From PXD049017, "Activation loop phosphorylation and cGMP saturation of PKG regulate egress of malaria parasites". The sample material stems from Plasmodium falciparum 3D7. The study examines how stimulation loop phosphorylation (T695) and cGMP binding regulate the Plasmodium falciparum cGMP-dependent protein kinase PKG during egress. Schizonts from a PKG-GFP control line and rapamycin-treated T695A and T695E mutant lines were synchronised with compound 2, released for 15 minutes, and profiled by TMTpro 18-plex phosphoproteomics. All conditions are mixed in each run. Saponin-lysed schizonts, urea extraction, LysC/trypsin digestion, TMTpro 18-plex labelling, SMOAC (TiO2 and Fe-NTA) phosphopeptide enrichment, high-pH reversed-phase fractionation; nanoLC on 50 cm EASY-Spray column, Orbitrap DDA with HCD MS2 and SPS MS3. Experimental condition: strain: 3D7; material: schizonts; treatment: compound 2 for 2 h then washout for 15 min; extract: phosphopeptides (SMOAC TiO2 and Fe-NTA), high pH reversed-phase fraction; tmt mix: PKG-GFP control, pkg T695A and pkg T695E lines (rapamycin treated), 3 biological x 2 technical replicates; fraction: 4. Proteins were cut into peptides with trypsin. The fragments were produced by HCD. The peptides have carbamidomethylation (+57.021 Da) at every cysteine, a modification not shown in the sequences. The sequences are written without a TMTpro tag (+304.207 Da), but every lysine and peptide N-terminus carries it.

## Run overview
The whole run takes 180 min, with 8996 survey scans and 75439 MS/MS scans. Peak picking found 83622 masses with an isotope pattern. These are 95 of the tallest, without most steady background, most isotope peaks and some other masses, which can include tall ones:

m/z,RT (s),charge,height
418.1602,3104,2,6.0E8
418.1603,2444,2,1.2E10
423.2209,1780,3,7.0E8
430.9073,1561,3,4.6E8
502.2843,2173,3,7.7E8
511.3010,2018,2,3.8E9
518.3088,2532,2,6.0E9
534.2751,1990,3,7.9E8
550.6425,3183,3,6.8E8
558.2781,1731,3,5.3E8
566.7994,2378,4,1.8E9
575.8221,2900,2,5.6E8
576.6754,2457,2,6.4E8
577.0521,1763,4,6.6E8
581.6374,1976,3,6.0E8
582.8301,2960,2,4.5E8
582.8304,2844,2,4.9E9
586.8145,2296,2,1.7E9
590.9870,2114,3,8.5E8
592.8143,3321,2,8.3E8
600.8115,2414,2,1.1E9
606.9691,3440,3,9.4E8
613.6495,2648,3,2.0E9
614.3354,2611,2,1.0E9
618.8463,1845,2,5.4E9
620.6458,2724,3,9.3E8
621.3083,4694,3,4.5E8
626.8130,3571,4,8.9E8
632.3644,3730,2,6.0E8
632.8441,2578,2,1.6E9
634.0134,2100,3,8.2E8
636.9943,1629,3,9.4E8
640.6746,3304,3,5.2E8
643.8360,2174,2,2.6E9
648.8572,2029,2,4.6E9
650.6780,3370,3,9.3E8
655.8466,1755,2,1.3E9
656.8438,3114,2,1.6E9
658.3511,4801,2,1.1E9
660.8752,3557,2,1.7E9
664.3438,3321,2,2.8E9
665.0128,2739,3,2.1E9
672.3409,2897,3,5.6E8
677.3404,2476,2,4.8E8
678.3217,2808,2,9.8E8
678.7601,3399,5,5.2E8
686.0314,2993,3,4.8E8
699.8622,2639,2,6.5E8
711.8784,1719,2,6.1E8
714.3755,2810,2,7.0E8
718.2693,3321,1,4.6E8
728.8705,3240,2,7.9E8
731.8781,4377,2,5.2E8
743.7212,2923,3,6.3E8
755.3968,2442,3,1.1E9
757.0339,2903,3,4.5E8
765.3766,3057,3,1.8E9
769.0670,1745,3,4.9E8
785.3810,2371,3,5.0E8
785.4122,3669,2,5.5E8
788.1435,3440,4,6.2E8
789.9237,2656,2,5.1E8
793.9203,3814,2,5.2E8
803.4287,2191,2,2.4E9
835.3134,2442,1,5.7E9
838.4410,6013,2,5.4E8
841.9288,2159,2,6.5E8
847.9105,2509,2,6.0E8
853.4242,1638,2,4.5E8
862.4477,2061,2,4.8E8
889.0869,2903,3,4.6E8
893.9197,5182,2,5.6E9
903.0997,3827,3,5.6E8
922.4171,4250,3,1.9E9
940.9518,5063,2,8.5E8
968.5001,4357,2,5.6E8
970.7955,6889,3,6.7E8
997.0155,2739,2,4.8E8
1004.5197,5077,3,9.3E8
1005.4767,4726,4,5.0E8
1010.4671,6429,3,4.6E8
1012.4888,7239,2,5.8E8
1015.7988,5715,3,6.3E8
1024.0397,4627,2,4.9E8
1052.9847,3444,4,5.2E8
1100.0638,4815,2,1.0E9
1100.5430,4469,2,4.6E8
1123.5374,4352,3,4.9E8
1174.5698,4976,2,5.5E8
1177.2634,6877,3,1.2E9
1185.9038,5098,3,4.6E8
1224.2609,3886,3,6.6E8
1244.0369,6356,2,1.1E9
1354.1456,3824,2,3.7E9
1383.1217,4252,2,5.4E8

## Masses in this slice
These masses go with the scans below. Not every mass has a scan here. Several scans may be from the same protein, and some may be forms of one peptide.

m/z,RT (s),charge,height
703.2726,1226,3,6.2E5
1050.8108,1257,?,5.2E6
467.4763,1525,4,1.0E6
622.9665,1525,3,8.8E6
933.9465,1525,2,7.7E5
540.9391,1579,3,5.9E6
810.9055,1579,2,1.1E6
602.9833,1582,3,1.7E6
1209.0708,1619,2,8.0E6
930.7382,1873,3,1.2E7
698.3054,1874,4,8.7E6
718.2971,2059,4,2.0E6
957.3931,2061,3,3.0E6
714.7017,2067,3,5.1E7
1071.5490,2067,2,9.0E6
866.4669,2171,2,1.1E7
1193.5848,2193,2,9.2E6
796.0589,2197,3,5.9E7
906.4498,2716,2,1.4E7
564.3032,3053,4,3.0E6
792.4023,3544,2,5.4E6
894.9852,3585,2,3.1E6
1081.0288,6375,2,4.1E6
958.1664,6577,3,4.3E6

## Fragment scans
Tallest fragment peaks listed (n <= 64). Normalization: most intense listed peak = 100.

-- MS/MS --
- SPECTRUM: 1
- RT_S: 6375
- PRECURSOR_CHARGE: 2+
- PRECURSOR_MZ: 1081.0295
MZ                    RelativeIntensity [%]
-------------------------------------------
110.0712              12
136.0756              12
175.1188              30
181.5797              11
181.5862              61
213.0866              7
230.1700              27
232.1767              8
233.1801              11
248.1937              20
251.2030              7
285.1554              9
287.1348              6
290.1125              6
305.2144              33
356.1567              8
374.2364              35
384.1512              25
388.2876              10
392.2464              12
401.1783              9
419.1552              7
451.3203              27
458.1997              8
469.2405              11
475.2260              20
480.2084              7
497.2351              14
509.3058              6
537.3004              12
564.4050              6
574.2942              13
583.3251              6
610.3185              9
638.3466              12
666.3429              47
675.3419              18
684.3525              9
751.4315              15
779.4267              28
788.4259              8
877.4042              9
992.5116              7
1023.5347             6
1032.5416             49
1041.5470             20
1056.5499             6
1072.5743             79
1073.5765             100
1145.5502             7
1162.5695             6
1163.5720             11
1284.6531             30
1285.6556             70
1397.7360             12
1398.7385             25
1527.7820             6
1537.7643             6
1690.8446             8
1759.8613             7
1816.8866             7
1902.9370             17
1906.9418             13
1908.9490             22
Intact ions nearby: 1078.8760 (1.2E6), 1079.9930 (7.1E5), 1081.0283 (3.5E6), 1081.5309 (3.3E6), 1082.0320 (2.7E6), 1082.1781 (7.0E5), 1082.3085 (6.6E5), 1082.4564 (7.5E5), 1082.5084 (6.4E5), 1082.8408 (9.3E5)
What it could be:
1) S[Phospho]YELPDGNIITVGNER (0.99)
Protein: Actin-1 (ACT1, Q8I4X0)
Fragment assignments: {"y1": 175.1188, "y4": 475.2260, "y5": 574.2942, "y6": 675.3419, "y7": 788.4259, "y10": 1072.5743, "y12": 1284.6531, "y13": 1397.7360, "b4": 877.4042, "y2-NH3": 287.1348, "y3-NH3": 401.1783, "y4-NH3": 458.1997, "b2-H3PO4": 537.3004, "b3-H3PO4": 666.3429, "b4-H3PO4": 779.4267, "b8-H3PO4": 1162.5695, "internal-GNI": 285.1554, "internal-PDGN": 384.1512, "internal-PDGNI": 497.2351, "internal-PDGNII": 610.3185, "immonium Y": 136.0756, "tag ion": 305.2144, "y10+i": 1073.5765}

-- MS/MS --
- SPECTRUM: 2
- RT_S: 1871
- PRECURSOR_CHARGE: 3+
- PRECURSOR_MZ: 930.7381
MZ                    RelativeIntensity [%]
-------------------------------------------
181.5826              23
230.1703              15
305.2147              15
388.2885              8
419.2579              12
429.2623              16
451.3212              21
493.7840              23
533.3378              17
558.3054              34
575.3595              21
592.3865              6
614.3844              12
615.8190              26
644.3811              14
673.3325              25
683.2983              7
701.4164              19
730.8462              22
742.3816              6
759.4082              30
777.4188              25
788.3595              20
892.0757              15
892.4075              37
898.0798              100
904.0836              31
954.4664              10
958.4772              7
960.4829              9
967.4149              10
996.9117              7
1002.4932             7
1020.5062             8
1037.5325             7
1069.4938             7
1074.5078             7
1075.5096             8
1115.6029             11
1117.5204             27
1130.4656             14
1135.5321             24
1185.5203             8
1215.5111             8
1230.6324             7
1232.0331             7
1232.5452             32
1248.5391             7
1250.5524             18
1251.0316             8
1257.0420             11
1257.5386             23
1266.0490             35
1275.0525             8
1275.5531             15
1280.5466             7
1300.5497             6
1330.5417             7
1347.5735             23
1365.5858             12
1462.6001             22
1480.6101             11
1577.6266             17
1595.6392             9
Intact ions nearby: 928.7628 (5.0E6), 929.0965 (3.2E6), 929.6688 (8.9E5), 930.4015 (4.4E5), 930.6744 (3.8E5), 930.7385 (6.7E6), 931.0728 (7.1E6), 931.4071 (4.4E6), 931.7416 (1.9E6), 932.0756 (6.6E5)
What it could be:
1) NRS[Phospho]DNEDDDDDEERSYK (0.99)
Protein: Splicing factor U2AF small subunit, putative (PF3D7_1119300, Q8IIH4)
Fragment assignments: {"y1": 451.3212, "y2": 614.3844, "y3": 701.4164, "y4²⁺": 429.2623, "y5²⁺": 493.7840, "y6": 1115.6029, "y6²⁺": 558.3054, "y7": 1230.6324, "y7²⁺": 615.8190, "y8²⁺": 673.3325, "y9²⁺": 730.8462, "y10²⁺": 788.3595, "y13²⁺": 967.4149, "b1": 419.2579, "b2": 575.3595, "b3-H3PO4": 644.3811, "b4-H3PO4": 759.4082, "b6-H3PO4": 1002.4932, "b7-H3PO4": 1117.5204, "b8-H3PO4": 1232.5452, "b9-H3PO4": 1347.5735, "b10-H3PO4": 1462.6001, "b11-H3PO4": 1577.6266, "precursor-H3PO4³⁺": 898.0798, "tag ion": 305.2147}

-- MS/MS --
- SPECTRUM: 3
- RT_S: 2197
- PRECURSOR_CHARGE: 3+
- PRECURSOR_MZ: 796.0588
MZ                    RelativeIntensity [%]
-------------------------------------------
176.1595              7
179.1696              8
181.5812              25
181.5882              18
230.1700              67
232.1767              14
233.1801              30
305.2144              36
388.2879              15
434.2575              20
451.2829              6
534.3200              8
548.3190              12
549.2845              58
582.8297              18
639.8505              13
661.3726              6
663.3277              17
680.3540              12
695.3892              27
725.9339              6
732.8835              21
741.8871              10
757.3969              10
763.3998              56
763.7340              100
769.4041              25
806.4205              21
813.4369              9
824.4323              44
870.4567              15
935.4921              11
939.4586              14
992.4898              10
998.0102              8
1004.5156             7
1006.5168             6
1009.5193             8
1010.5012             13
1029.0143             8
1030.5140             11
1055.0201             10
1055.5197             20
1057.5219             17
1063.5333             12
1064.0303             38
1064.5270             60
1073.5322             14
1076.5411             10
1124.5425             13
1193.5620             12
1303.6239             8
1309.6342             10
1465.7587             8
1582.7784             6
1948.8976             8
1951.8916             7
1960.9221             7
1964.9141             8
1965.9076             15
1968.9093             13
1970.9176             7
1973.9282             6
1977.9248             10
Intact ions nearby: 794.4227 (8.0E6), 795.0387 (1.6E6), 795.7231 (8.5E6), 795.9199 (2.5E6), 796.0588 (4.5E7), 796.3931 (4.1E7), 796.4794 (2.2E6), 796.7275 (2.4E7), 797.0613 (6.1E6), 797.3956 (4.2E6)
What it could be:
1) EDNKS[Phospho]NADEKED (0.99)
Protein: Splicing factor U2AF small subunit, putative (PF3D7_1119300, Q8IIH4)
Fragment assignments: {"y3": 695.3892, "y4": 824.4323, "y5": 939.4586, "y6": 1010.5012, "y7": 1124.5425, "b1": 434.2575, "b2": 549.2845, "b3": 663.3277, "b4²⁺": 548.3190, "y4-H2O": 806.4205, "y6-H2O": 992.4898, "y8-H3PO4": 1193.5620, "y9-H3PO4²⁺": 813.4369, "y10-H3PO4²⁺": 870.4567, "b5-H3PO4²⁺": 582.8297, "b6-H3PO4²⁺": 639.8505, "b8-H3PO4²⁺": 732.8835, "precursor-H3PO4³⁺": 763.3998, "tag ion": 305.2144, "precursor-H3PO4³⁺+i": 763.7340}

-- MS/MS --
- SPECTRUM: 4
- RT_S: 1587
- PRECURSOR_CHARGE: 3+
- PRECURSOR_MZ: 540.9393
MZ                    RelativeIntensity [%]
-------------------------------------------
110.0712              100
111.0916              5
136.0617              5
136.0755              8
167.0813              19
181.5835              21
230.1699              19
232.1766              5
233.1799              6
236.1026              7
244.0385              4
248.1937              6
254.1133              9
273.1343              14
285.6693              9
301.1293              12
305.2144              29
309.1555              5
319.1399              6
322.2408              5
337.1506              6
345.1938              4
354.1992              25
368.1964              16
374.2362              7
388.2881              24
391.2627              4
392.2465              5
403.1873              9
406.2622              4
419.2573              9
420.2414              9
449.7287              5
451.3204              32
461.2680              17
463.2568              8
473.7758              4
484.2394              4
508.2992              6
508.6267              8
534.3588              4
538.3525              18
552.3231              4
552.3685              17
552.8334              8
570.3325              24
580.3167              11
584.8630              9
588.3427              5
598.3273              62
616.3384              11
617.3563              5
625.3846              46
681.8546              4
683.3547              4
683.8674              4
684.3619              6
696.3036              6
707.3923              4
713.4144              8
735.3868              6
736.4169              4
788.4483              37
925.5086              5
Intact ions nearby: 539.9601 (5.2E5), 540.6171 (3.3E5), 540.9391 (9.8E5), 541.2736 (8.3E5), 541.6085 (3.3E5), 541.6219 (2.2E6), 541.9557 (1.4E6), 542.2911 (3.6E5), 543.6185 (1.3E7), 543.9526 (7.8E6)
What it could be:
1) SS[Phospho]HHYSSK (0.90)
2) S[Phospho]SHHYSSK (0.10)
Localization is not certain.
Protein: Splicing factor U2AF small subunit, putative (PF3D7_1119300, Q8IIH4)
Fragment assignments for the leading candidate: {"y1": 451.3204, "y2": 538.3525, "y3": 625.3846, "y4": 788.4483, "y5": 925.5086, "y5²⁺": 463.2568, "b1": 392.2465, "b3": 696.3036, "b2-H3PO4": 461.2680, "b3-H3PO4": 598.3273, "b4-H3PO4": 735.3868, "b4-H3PO4²⁺": 368.1964, "b5-H3PO4²⁺": 449.7287, "internal-HY-CO": 273.1343, "internal-HY": 301.1293, "immonium H": 110.0712, "immonium Y": 136.0755, "tag ion": 305.2144}

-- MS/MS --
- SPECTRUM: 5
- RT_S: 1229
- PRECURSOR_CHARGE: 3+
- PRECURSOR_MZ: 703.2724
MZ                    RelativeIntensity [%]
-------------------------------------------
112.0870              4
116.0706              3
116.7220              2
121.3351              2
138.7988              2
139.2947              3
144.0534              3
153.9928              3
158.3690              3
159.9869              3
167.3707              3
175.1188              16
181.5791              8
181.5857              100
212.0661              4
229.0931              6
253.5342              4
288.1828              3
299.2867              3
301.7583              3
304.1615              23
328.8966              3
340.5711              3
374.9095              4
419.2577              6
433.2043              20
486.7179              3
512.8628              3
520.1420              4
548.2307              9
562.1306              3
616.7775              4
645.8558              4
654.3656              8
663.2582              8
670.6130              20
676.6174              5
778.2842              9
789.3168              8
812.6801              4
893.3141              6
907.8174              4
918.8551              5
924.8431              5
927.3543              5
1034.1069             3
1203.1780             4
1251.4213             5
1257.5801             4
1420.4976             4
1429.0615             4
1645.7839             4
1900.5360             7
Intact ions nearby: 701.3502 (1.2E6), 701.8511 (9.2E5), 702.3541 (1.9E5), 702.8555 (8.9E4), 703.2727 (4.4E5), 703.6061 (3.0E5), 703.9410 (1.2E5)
Against scan 2, this peptide measures about 682.40 Da lighter. Recurring here: scan 2's b1. Shifted by that mass: that scan's y6 to 433.2043 (y3 here), y7 to 548.2307 (y4 here).
What it could be:
1) NRS[Phospho]DNEDDDDDEER (0.99)
Protein: Splicing factor U2AF small subunit, putative (PF3D7_1119300, Q8IIH4)
Fragment assignments: {"y1": 175.1188, "y2": 304.1615, "y3": 433.2043, "y4": 548.2307, "y5": 663.2582, "y6": 778.2842, "y7": 893.3141, "y10": 1251.4213, "b1": 419.2577, "b2²⁺": 288.1828, "b8-H3PO4²⁺": 616.7775, "b11-H3PO4²⁺": 789.3168, "precursor-H3PO4³⁺": 670.6130, "immonium R-NH3": 112.0870}

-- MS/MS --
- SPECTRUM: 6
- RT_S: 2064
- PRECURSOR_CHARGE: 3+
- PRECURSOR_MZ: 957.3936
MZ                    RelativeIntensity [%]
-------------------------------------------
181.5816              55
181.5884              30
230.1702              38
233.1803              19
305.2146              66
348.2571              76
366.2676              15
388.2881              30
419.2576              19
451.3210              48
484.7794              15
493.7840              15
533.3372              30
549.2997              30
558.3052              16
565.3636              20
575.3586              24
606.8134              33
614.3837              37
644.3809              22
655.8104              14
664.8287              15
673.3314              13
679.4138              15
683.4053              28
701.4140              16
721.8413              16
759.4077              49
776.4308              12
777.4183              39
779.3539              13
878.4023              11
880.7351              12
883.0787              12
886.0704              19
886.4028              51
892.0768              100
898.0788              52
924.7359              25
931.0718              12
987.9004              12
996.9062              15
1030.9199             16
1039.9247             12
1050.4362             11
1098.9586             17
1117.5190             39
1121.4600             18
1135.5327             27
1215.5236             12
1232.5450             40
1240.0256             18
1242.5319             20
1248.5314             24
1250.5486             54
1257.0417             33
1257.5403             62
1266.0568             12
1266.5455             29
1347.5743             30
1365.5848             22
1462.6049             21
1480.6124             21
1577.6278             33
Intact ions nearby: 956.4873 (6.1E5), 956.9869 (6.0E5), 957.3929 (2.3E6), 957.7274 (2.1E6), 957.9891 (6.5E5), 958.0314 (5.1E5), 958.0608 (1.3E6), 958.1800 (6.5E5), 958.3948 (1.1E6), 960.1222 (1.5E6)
Relative to scan 2, this peptide measures about 79.97 Da heavier. Recurring here: that scan's b1, b2, y1 and y2.
What it could be:
1) NRS[Phospho]DNEDDDDDEERS[Phospho]YK (0.99)
Protein: Splicing factor U2AF small subunit, putative (PF3D7_1119300, Q8IIH4)
Fragment assignments: {"y1": 451.3210, "y2": 614.3837, "b1": 419.2576, "b2": 575.3586, "y3-H3PO4": 683.4053, "y5-H3PO4²⁺": 484.7794, "y6-H3PO4²⁺": 549.2997, "y7-H3PO4²⁺": 606.8134, "y9-H3PO4²⁺": 721.8413, "y10-H3PO4²⁺": 779.3539, "b3-H3PO4": 644.3809, "b4-H3PO4": 759.4077, "b7-H3PO4": 1117.5190, "b8-H3PO4": 1232.5450, "b9-H3PO4": 1347.5743, "b10-H3PO4": 1462.6049, "b11-H3PO4": 1577.6278, "precursor-H3PO4³⁺": 924.7359, "tag ion": 305.2146}

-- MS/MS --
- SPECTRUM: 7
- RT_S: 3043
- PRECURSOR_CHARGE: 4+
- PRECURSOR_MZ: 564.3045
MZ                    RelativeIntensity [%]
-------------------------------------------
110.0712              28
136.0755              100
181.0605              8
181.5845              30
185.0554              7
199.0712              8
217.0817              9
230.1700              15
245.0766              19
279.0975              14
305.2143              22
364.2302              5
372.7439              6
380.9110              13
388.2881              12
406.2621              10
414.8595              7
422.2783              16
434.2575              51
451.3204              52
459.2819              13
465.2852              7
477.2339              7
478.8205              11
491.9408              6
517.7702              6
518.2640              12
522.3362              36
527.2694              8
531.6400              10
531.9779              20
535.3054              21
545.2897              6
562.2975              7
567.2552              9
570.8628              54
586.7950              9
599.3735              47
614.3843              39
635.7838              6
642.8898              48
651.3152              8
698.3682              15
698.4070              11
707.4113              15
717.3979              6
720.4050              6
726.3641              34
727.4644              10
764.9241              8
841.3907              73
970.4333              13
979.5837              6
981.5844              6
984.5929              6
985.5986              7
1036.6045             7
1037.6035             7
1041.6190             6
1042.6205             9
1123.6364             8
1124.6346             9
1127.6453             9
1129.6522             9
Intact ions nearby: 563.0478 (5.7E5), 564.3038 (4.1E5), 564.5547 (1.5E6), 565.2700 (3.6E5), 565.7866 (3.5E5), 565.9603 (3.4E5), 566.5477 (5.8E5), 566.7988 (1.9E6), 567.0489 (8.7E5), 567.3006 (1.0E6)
What it could be:
1) EEYDESGPSIVHRK (0.99)
Protein: Actin-1 (ACT1, Q8I4X0)
Fragment assignments: {"y1": 451.3204, "y3²⁺": 372.7439, "y4²⁺": 422.2783, "y5²⁺": 478.8205, "y6²⁺": 522.3362, "y7²⁺": 570.8628, "y7³⁺": 380.9110, "y8²⁺": 599.3735, "y9²⁺": 642.8898, "y10²⁺": 707.4113, "y11²⁺": 764.9241, "b1": 434.2575, "b3": 726.3641, "b4": 841.3907, "b5": 970.4333, "y3-NH3²⁺": 364.2302, "y10-H2O²⁺": 698.4070, "b2-H2O": 545.2897, "a1": 406.2621, "a2": 535.3054, "a3": 698.3682, "internal-ES-H2O": 199.0712, "internal-ES": 217.0817, "internal-DE": 245.0766, "internal-YD": 279.0975, "immonium H": 110.0712, "immonium Y": 136.0755, "tag ion": 305.2143}

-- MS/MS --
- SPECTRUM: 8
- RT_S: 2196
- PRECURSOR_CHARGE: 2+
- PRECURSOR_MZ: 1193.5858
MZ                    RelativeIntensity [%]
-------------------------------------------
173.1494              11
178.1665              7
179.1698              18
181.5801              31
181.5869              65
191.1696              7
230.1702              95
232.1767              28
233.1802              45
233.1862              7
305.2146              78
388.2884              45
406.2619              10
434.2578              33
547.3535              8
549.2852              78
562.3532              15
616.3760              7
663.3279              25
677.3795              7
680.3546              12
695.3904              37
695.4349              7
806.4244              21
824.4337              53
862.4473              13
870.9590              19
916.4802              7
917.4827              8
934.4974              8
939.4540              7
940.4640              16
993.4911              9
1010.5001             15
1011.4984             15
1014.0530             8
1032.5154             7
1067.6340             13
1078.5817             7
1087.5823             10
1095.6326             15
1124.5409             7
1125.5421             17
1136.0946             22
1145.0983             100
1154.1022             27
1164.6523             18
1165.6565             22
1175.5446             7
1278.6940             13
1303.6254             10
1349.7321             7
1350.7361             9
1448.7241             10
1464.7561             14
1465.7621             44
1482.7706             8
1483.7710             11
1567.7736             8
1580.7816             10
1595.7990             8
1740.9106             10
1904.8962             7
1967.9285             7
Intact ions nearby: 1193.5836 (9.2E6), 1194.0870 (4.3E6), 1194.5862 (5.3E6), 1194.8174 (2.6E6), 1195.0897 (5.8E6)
Same neutral mass as scan 3, in a different charge state and at about the same time. Shared peaks include scan 3's b1, b2, b3, y3, y4, y5, y6 and y7.
What it could be:
1) EDNKS[Phospho]NADEKED (0.99)
Protein: Splicing factor U2AF small subunit, putative (PF3D7_1119300, Q8IIH4)
Fragment assignments: {"y3": 695.3904, "y4": 824.4337, "y5": 939.4540, "y6": 1010.5001, "y7": 1124.5409, "b1": 434.2578, "b2": 549.2852, "b3": 663.3279, "b4": 1095.6326, "y3-H2O": 677.3795, "y4-H2O": 806.4244, "b5-H3PO4": 1164.6523, "b6-H3PO4": 1278.6940, "b7-H3PO4": 1349.7321, "b8-H3PO4": 1464.7561, "a1": 406.2619, "a4": 1067.6340, "tag ion": 305.2146, "y6+i": 1011.4984, "b5-H3PO4+i": 1165.6565, "b7-H3PO4+i": 1350.7361}

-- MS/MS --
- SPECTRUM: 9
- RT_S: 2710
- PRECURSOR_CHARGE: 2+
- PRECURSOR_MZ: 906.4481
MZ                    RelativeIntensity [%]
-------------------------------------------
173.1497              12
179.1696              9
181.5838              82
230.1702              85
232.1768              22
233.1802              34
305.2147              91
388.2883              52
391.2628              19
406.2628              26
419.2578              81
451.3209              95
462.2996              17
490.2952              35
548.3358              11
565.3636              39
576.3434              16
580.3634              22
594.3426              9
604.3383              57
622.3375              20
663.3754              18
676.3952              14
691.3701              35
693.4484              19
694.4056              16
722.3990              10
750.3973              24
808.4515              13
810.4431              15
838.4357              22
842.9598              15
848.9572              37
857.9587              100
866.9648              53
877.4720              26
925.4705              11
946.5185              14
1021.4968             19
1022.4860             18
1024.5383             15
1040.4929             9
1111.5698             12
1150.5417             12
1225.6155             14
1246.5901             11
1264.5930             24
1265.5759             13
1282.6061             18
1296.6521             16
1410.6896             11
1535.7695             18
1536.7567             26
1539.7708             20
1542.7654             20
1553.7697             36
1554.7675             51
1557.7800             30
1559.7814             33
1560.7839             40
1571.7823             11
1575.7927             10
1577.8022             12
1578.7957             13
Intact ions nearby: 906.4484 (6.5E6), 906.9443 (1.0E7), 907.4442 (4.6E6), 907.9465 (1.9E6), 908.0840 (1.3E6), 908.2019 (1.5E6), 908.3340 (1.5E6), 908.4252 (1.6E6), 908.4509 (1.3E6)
What it could be:
1) TSEQS[Phospho]SDIEK (0.45)
2) TSEQSS[Phospho]DIEK (0.40)
Localization is not certain.
Protein: Actin-1 (ACT1, Q8I4X0)
Fragment assignments for the leading candidate: {"y1": 451.3209, "y2": 580.3634, "y3": 693.4484, "b1": 406.2628, "b3": 622.3375, "b4": 750.3973, "a3": 594.3426, "a4": 722.3990, "tag ion": 305.2147}

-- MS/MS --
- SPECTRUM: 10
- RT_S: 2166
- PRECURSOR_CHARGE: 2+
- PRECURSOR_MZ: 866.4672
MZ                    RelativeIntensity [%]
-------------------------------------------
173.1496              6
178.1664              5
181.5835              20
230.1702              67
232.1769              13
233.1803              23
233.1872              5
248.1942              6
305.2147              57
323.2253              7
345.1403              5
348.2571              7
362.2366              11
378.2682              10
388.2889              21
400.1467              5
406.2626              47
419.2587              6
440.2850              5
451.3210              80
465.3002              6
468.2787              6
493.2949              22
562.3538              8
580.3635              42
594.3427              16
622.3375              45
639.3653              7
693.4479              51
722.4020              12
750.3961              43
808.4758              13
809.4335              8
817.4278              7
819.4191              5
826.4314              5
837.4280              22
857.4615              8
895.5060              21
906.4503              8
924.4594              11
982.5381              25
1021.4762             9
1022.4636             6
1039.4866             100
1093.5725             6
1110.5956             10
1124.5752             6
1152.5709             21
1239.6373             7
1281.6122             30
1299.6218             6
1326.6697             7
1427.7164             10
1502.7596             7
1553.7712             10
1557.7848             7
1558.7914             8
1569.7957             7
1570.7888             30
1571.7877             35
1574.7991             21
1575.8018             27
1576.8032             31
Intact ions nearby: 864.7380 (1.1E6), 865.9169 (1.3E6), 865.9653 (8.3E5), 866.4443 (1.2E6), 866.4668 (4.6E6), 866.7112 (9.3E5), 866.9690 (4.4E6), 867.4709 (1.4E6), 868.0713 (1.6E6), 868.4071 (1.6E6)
What it could be:
1) TSEQSSDIEK (0.99)
Protein: Actin-1 (ACT1, Q8I4X0)
Fragment assignments: {"y1": 451.3210, "y2": 580.3635, "y3": 693.4479, "y4": 808.4758, "y5": 895.5060, "y6": 982.5381, "y7": 1110.5956, "y8": 1239.6373, "y9": 1326.6697, "b1": 406.2626, "b2": 493.2949, "b3": 622.3375, "b4": 750.3961, "b5": 837.4280, "b6": 924.4594, "b7": 1039.4866, "b8": 1152.5709, "b9": 1281.6122, "y2-H2O": 562.3538, "y7-NH3": 1093.5725, "b5-H2O": 819.4191, "b6-H2O": 906.4503, "b7-H2O": 1021.4762, "b7-NH3": 1022.4636, "a1": 378.2682, "a2": 465.3002, "a3": 594.3427, "a4": 722.4020, "a5": 809.4335, "a8": 1124.5752, "precursor-H2O²⁺": 857.4615, "internal-SEQ": 345.1403, "tag ion": 305.2147}

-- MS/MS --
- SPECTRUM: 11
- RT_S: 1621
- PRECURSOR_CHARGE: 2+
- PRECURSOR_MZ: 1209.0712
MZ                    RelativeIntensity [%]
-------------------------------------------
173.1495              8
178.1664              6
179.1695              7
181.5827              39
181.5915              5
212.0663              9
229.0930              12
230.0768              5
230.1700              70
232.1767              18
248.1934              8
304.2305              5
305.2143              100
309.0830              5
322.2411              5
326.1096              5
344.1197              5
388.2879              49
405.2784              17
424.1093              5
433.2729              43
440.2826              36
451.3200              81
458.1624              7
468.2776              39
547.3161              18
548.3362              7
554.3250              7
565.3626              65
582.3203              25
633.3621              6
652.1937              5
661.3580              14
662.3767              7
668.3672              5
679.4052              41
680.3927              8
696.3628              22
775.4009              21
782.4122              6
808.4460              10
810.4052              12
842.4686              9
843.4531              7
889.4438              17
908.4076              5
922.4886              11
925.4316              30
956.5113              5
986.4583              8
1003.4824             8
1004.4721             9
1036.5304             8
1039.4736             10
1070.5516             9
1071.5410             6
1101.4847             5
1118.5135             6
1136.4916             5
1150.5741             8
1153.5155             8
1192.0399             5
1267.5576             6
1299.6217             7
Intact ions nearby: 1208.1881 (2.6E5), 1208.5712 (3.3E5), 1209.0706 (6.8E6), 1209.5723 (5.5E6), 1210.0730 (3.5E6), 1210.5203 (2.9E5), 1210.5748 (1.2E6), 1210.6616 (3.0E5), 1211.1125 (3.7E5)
What it could be:
1) YNNNDNNNNNNENNK (0.99)
Protein: Uncharacterized protein (PF3D7_0314800, C0H475)
Fragment assignments: {"y1": 451.3200, "y2": 565.3626, "y3": 679.4052, "y4": 808.4460, "y5": 922.4886, "y6": 1036.5304, "y7": 1150.5741, "b1": 468.2776, "b2": 582.3203, "b3": 696.3628, "b4": 810.4052, "b5": 925.4316, "b6": 1039.4736, "b7": 1153.5155, "b8": 1267.5576, "y2-NH3": 548.3362, "y3-NH3": 662.3767, "b5-NH3": 908.4076, "b7-NH3": 1136.4916, "a1": 440.2826, "a2": 554.3250, "a3": 668.3672, "a4": 782.4122, "internal-NN": 229.0930, "internal-ND": 230.0768, "internal-NND": 344.1197, "internal-NNND": 458.1624, "tag ion": 305.2143}

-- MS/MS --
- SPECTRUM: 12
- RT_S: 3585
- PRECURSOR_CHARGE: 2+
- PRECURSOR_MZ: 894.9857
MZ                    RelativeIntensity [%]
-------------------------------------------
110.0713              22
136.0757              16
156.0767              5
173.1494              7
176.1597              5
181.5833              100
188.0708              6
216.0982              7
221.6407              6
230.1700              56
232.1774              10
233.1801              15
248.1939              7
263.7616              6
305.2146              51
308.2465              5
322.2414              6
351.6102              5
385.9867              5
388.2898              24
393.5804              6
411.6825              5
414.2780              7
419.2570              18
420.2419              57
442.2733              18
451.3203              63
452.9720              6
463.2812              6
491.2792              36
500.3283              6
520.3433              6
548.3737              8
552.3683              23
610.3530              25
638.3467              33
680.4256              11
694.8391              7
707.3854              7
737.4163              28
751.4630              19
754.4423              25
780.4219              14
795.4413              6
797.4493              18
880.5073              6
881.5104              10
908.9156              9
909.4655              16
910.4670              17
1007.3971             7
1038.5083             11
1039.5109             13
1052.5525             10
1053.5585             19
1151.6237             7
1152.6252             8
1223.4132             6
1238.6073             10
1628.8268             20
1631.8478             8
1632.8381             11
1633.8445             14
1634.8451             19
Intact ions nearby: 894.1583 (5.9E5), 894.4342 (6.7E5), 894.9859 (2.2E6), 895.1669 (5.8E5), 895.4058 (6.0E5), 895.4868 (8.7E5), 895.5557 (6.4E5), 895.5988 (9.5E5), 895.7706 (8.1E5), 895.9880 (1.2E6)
What it could be:
1) DAFVGDEAQTK (0.99)
Protein: Actin-1 (ACT1, Q8I4X0)
Fragment assignments: {"y1": 451.3203, "y2": 552.3683, "y3": 680.4256, "y4": 751.4630, "y5": 880.5073, "y7": 1052.5525, "y8": 1151.6237, "b1": 420.2419, "b2": 491.2792, "b3": 638.3467, "b4": 737.4163, "b6": 909.4655, "b7": 1038.5083, "a2": 463.2812, "a3": 610.3530, "tag ion": 305.2146, "b6+i": 910.4670, "b7+i": 1039.5109, "y8+i": 1152.6252}

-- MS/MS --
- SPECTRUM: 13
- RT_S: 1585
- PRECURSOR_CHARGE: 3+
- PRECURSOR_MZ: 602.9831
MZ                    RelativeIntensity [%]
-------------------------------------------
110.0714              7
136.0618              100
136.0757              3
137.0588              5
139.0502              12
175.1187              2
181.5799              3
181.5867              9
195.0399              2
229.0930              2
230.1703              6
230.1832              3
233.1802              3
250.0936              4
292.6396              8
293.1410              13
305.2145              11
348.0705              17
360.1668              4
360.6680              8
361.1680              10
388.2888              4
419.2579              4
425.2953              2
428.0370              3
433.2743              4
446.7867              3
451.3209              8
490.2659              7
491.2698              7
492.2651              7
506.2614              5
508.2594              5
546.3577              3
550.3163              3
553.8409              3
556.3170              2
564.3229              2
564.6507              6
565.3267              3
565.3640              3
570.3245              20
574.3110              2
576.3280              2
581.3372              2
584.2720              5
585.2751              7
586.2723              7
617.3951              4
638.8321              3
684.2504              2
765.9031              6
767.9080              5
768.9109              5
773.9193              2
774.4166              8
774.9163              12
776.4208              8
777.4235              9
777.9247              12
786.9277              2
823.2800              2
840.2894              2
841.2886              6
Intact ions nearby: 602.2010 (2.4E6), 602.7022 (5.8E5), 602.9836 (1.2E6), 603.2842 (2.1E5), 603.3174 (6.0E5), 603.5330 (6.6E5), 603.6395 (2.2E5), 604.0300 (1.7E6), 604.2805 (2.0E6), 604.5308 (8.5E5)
What it could be:
1) ENS[Phospho]AERREK (0.55)
Protein: Splicing factor U2AF small subunit, putative (PF3D7_1119300, Q8IIH4), if the peptide is right
Fragment assignments: {"y1": 451.3209, "y4²⁺": 446.7867, "y7-H3PO4²⁺": 581.3372, "precursor-H3PO4³⁺": 570.3245, "tag ion": 305.2145}

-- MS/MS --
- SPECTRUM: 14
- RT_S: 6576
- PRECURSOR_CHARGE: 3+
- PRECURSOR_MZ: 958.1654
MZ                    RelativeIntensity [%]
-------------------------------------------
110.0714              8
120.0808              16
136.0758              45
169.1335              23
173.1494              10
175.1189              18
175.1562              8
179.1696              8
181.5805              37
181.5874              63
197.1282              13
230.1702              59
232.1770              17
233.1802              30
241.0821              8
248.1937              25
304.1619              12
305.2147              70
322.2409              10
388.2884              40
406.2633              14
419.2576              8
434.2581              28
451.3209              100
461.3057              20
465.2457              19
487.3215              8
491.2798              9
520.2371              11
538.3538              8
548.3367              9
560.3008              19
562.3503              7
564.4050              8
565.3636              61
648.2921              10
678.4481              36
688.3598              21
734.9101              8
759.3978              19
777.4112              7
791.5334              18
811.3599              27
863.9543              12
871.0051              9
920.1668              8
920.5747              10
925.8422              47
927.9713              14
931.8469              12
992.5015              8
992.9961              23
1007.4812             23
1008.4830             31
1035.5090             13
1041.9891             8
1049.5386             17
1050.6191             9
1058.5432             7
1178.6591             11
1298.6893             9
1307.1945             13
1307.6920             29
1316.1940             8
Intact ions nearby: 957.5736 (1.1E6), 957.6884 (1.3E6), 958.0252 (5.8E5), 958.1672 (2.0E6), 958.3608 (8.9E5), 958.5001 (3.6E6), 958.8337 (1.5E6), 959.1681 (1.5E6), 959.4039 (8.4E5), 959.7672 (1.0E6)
What it could be:
1) EGS[Phospho]QAFEKEEEELLNK (0.99)
Protein: Protein KRI1, putative (PF3D7_0825500, Q8IB88)
Fragment assignments: {"y1": 451.3209, "y2": 565.3636, "y3": 678.4481, "y4": 791.5334, "y5": 920.5747, "y7": 1178.6591, "y8": 1307.6920, "b1": 434.2581, "b2": 491.2798, "y2-NH3": 548.3367, "b3-H3PO4": 560.3008, "b4-H3PO4": 688.3598, "b5-H3PO4": 759.3978, "b7-H3PO4": 1035.5090, "b11-H3PO4²⁺": 927.9713, "b12-H3PO4²⁺": 992.5015, "a1": 406.2633, "immonium F": 120.0808, "tag ion": 305.2147}

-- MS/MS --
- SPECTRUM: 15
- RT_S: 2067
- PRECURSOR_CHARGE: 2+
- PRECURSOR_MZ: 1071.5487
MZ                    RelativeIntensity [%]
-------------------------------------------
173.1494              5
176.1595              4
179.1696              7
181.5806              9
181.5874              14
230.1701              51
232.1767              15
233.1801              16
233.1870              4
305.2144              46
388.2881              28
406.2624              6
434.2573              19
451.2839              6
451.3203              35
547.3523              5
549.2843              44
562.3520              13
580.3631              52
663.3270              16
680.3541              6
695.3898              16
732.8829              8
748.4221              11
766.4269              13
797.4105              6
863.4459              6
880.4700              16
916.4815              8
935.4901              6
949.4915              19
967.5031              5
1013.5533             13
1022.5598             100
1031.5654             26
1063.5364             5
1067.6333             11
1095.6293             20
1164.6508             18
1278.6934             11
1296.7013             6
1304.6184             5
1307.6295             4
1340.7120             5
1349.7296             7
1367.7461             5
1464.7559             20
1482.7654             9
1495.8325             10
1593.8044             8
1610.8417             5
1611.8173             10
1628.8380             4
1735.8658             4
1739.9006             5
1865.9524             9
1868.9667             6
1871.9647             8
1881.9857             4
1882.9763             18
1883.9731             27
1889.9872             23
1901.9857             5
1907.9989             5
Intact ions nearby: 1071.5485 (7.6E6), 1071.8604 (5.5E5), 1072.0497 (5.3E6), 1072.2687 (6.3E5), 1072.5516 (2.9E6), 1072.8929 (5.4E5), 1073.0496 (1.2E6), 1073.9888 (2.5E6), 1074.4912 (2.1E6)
Relative to scan 3, the neutral mass is about 244.07 Da lighter. Recurring here: scan 3's b1, b2 and b3. Moved by the same mass: that scan's y3 to 451.3203 (y1 here), y4 to 580.3631 (y2 here), y5 to 695.3898 (y3 here), y6 to 766.4269 (y4 here), y7 to 880.4700 (y5 here).
What it could be:
1) EDNKS[Phospho]NADEK (0.99)
Protein: Splicing factor U2AF small subunit, putative (PF3D7_1119300, Q8IIH4)
Fragment assignments: {"y1": 451.3203, "y2": 580.3631, "y3": 695.3898, "y4": 766.4269, "y5": 880.4700, "y8": 1593.8044, "y8²⁺": 797.4105, "b1": 434.2573, "b2": 549.2843, "b3": 663.3270, "b4": 1095.6293, "y2-H2O": 562.3520, "y4-H2O": 748.4221, "y5-NH3": 863.4459, "y6-H3PO4": 949.4915, "y8-H3PO4": 1495.8325, "b5-H3PO4": 1164.6508, "b6-H3PO4": 1278.6934, "b7-H3PO4": 1349.7296, "b8-H3PO4": 1464.7559, "b8-H3PO4²⁺": 732.8829, "a1": 406.2624, "a4": 1067.6333, "precursor-H3PO4²⁺": 1022.5598, "internal-NK": 547.3523, "tag ion": 305.2144}

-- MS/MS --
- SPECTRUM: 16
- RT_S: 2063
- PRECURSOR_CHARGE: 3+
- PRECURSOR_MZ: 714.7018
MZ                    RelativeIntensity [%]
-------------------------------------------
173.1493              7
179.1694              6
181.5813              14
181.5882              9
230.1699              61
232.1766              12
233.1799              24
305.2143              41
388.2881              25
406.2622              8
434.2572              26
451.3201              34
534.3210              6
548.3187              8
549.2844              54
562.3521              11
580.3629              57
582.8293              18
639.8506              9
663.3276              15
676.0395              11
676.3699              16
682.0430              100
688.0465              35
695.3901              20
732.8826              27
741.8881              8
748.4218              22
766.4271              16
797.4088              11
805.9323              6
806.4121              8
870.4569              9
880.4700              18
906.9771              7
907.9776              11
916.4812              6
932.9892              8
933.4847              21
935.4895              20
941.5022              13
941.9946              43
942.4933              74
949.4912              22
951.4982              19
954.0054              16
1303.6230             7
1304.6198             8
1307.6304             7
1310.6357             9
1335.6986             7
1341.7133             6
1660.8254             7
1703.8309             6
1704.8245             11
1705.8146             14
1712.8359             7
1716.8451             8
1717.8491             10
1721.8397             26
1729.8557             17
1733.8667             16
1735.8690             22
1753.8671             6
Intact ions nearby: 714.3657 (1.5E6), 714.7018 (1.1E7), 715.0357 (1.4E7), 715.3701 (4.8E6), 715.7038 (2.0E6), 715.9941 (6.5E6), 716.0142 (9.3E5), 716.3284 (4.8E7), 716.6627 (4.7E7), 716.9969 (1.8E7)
The same neutral mass as scan 15, at another charge and at about the same time. The peaks in common include scan 15's b2, b3, y1, y2, y3, y4, y5 and y8²⁺.
What it could be:
1) EDNKS[Phospho]NADEK (0.99)
Protein: Splicing factor U2AF small subunit, putative (PF3D7_1119300, Q8IIH4)
Fragment assignments: {"y1": 451.3201, "y2": 580.3629, "y3": 695.3901, "y4": 766.4271, "y5": 880.4700, "y8²⁺": 797.4088, "b1": 434.2572, "b2": 549.2844, "b3": 663.3276, "b4²⁺": 548.3187, "y2-H2O": 562.3521, "y4-H2O": 748.4218, "y6-H3PO4": 949.4912, "y9-H3PO4²⁺": 805.9323, "b5-H3PO4²⁺": 582.8293, "b6-H3PO4²⁺": 639.8506, "b8-H3PO4²⁺": 732.8826, "a1": 406.2622, "precursor-H3PO4³⁺": 682.0430, "tag ion": 305.2143}

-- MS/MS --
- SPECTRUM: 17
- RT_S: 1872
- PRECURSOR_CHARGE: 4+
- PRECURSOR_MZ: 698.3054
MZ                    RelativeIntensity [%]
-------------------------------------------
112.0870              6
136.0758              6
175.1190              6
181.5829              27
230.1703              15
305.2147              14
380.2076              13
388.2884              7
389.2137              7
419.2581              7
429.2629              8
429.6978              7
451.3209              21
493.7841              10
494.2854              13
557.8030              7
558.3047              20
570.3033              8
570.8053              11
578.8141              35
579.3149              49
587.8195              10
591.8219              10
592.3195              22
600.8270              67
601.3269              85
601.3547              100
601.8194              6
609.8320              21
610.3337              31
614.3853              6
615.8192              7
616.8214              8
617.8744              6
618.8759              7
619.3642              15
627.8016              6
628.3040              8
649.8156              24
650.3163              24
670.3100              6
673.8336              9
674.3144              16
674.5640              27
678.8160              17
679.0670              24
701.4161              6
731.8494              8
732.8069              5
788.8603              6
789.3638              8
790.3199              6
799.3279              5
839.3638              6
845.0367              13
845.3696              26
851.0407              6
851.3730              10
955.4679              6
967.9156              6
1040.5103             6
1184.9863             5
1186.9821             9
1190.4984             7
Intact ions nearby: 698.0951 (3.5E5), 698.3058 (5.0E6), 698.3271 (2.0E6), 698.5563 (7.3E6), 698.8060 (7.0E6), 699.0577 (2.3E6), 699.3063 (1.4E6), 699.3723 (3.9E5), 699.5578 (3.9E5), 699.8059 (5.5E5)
Same neutral mass as scan 2, in a different charge state and at about the same time. The peaks in common include that scan's b1, y1, y2, y3, y4²⁺, y5²⁺, y6²⁺ and y7²⁺.
What it could be:
1) NRS[Phospho]DNEDDDDDEERSYK (0.90)
Protein: Splicing factor U2AF small subunit, putative (PF3D7_1119300, Q8IIH4)
Fragment assignments: {"y1": 451.3209, "y2": 614.3853, "y3": 701.4161, "y4²⁺": 429.2629, "y5²⁺": 493.7841, "y6²⁺": 558.3047, "y7²⁺": 615.8192, "b1": 419.2581, "b4-H3PO4²⁺": 380.2076, "immonium R-NH3": 112.0870, "immonium Y": 136.0758, "tag ion": 305.2147}

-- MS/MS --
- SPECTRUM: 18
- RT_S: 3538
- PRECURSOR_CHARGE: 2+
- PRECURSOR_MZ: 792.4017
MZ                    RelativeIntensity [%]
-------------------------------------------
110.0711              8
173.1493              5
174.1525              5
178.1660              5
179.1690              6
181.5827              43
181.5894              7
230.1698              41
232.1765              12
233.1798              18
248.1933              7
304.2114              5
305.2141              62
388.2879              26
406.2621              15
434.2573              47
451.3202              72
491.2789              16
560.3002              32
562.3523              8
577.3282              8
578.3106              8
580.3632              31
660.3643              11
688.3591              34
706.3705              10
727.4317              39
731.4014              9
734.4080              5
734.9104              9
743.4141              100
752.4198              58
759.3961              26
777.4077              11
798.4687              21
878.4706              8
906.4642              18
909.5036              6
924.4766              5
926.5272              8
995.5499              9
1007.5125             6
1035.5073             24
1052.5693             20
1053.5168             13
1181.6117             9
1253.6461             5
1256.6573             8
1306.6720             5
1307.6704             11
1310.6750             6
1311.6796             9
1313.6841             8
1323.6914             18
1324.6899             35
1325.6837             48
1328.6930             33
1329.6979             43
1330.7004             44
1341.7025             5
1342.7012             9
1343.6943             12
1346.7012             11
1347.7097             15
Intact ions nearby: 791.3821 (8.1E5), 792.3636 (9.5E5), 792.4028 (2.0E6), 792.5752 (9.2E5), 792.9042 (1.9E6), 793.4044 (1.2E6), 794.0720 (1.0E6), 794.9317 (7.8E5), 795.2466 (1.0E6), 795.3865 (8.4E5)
Against scan 14, the neutral mass is about 1288.69 Da lighter. Shared peaks include that scan's b1, b2 and y1.
What it could be:
1) EGS[Phospho]QAFEK (0.99)
Protein: Protein KRI1, putative (PF3D7_0825500, Q8IB88)
Fragment assignments: {"y1": 451.3202, "y2": 580.3632, "y3": 727.4317, "y4": 798.4687, "y5": 926.5272, "b1": 434.2573, "b2": 491.2789, "y2-H2O": 562.3523, "y5-NH3": 909.5036, "y6-H3PO4": 995.5499, "y7-H3PO4": 1052.5693, "b3-H3PO4": 560.3002, "b4-H3PO4": 688.3591, "b5-H3PO4": 759.3961, "b6-H3PO4": 906.4642, "b7-H3PO4": 1035.5073, "a1": 406.2621, "precursor-H3PO4²⁺": 743.4141, "tag ion": 305.2141}

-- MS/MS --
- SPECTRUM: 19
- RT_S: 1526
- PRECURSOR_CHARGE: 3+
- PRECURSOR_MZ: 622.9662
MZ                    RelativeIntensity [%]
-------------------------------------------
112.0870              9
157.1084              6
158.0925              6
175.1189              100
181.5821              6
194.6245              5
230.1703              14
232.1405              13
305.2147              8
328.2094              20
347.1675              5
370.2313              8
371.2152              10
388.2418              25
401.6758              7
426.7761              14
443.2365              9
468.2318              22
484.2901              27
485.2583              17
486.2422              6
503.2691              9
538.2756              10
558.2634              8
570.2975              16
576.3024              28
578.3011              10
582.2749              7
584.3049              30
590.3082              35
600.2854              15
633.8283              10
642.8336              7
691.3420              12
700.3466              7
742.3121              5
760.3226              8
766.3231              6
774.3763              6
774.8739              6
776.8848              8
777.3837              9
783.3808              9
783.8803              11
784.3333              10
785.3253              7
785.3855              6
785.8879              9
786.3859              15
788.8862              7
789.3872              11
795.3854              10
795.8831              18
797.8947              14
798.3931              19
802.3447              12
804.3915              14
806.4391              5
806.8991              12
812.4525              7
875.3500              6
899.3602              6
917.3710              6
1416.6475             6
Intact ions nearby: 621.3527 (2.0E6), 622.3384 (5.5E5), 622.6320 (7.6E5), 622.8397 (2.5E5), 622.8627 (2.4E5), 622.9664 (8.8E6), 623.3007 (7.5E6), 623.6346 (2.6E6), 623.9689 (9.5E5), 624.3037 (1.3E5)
What it could be:
1) KDDS[Phospho]DDDGRR (0.99)
Protein: Splicing factor U2AF small subunit, putative (PF3D7_1119300, Q8IIH4)
Fragment assignments: {"y1": 175.1189, "y3": 388.2418, "y3²⁺": 194.6245, "y4": 503.2691, "b2²⁺": 426.7761, "b3²⁺": 484.2901, "y1-H2O": 157.1084, "y1-NH3": 158.0925, "y3-H2O": 370.2313, "y3-NH3": 371.2152, "y4-H2O": 485.2583, "y4-NH3": 486.2422, "y5-H2O": 600.2854, "y7-H3PO4": 802.3447, "y7-H3PO4²⁺": 401.6758, "y8-H3PO4": 917.3710, "b6-H3PO4²⁺": 633.8283, "b7-H3PO4²⁺": 691.3420, "b8-NH3²⁺": 760.3226, "b9-H3PO4²⁺": 797.8947, "precursor-H3PO4³⁺": 590.3082, "immonium R-NH3": 112.0870, "tag ion": 305.2147, "b9-H3PO4²⁺+i": 798.3931}

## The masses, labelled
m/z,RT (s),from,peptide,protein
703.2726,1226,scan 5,NRS[Phospho]DNEDDDDDEER,"Splicing factor U2AF small subunit, putative (Q8IIH4)"
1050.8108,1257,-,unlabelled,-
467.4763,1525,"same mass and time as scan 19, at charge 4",KDDS[Phospho]DDDGRR,"Splicing factor U2AF small subunit, putative (Q8IIH4)"
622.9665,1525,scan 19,KDDS[Phospho]DDDGRR,"Splicing factor U2AF small subunit, putative (Q8IIH4)"
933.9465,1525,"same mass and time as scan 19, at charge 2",KDDS[Phospho]DDDGRR,"Splicing factor U2AF small subunit, putative (Q8IIH4)"
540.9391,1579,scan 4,SS[Phospho]HHYSSK (site uncertain),"Splicing factor U2AF small subunit, putative (Q8IIH4)"
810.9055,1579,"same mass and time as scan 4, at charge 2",SS[Phospho]HHYSSK (site uncertain),"Splicing factor U2AF small subunit, putative (Q8IIH4)"
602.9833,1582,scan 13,ENS[Phospho]AERREK (uncertain),"Splicing factor U2AF small subunit, putative (Q8IIH4), if the peptide is right"
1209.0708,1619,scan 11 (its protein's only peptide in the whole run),YNNNDNNNNNNENNK,Uncharacterized protein (C0H475) (rests on one peptide)
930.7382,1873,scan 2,NRS[Phospho]DNEDDDDDEERSYK,"Splicing factor U2AF small subunit, putative (Q8IIH4)"
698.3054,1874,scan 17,NRS[Phospho]DNEDDDDDEERSYK,"Splicing factor U2AF small subunit, putative (Q8IIH4)"
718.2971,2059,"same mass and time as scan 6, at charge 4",NRS[Phospho]DNEDDDDDEERS[Phospho]YK,"Splicing factor U2AF small subunit, putative (Q8IIH4)"
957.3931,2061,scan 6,NRS[Phospho]DNEDDDDDEERS[Phospho]YK,"Splicing factor U2AF small subunit, putative (Q8IIH4)"
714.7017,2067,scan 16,EDNKS[Phospho]NADEK,"Splicing factor U2AF small subunit, putative (Q8IIH4)"
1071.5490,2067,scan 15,EDNKS[Phospho]NADEK,"Splicing factor U2AF small subunit, putative (Q8IIH4)"
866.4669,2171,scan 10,TSEQSSDIEK,ACT1
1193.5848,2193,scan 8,EDNKS[Phospho]NADEKED,"Splicing factor U2AF small subunit, putative (Q8IIH4)"
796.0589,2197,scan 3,EDNKS[Phospho]NADEKED,"Splicing factor U2AF small subunit, putative (Q8IIH4)"
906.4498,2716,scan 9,TSEQS[Phospho]SDIEK (site uncertain),ACT1
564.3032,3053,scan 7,EEYDESGPSIVHRK,ACT1
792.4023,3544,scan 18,EGS[Phospho]QAFEK,"Protein KRI1, putative (Q8IB88)"
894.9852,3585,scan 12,DAFVGDEAQTK,ACT1
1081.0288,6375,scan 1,S[Phospho]YELPDGNIITVGNER,ACT1
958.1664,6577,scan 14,EGS[Phospho]QAFEKEEEELLNK,"Protein KRI1, putative (Q8IB88)"

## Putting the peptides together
- Scans 1, 7, 9, 10 and 12: 4 peptides of Actin-1 (ACT1, Q8I4X0). These scans cover residues 52-62, 230-255 and 361-374 of its 376 residues.
- Scans 2, 3, 4, 5, 6, 8, 15, 16, 17 and 19: 6 peptides of Splicing factor U2AF small subunit, putative (PF3D7_1119300, Q8IIH4). These scans cover residues 203-212, 228-235, 238-254 and 283-294 of its 294 residues. Scan 13 may belong here too.
- Scans 14 and 18: 2 peptides of Protein KRI1, putative (PF3D7_0825500, Q8IB88). These scans cover residues 213-228 of its 630 residues.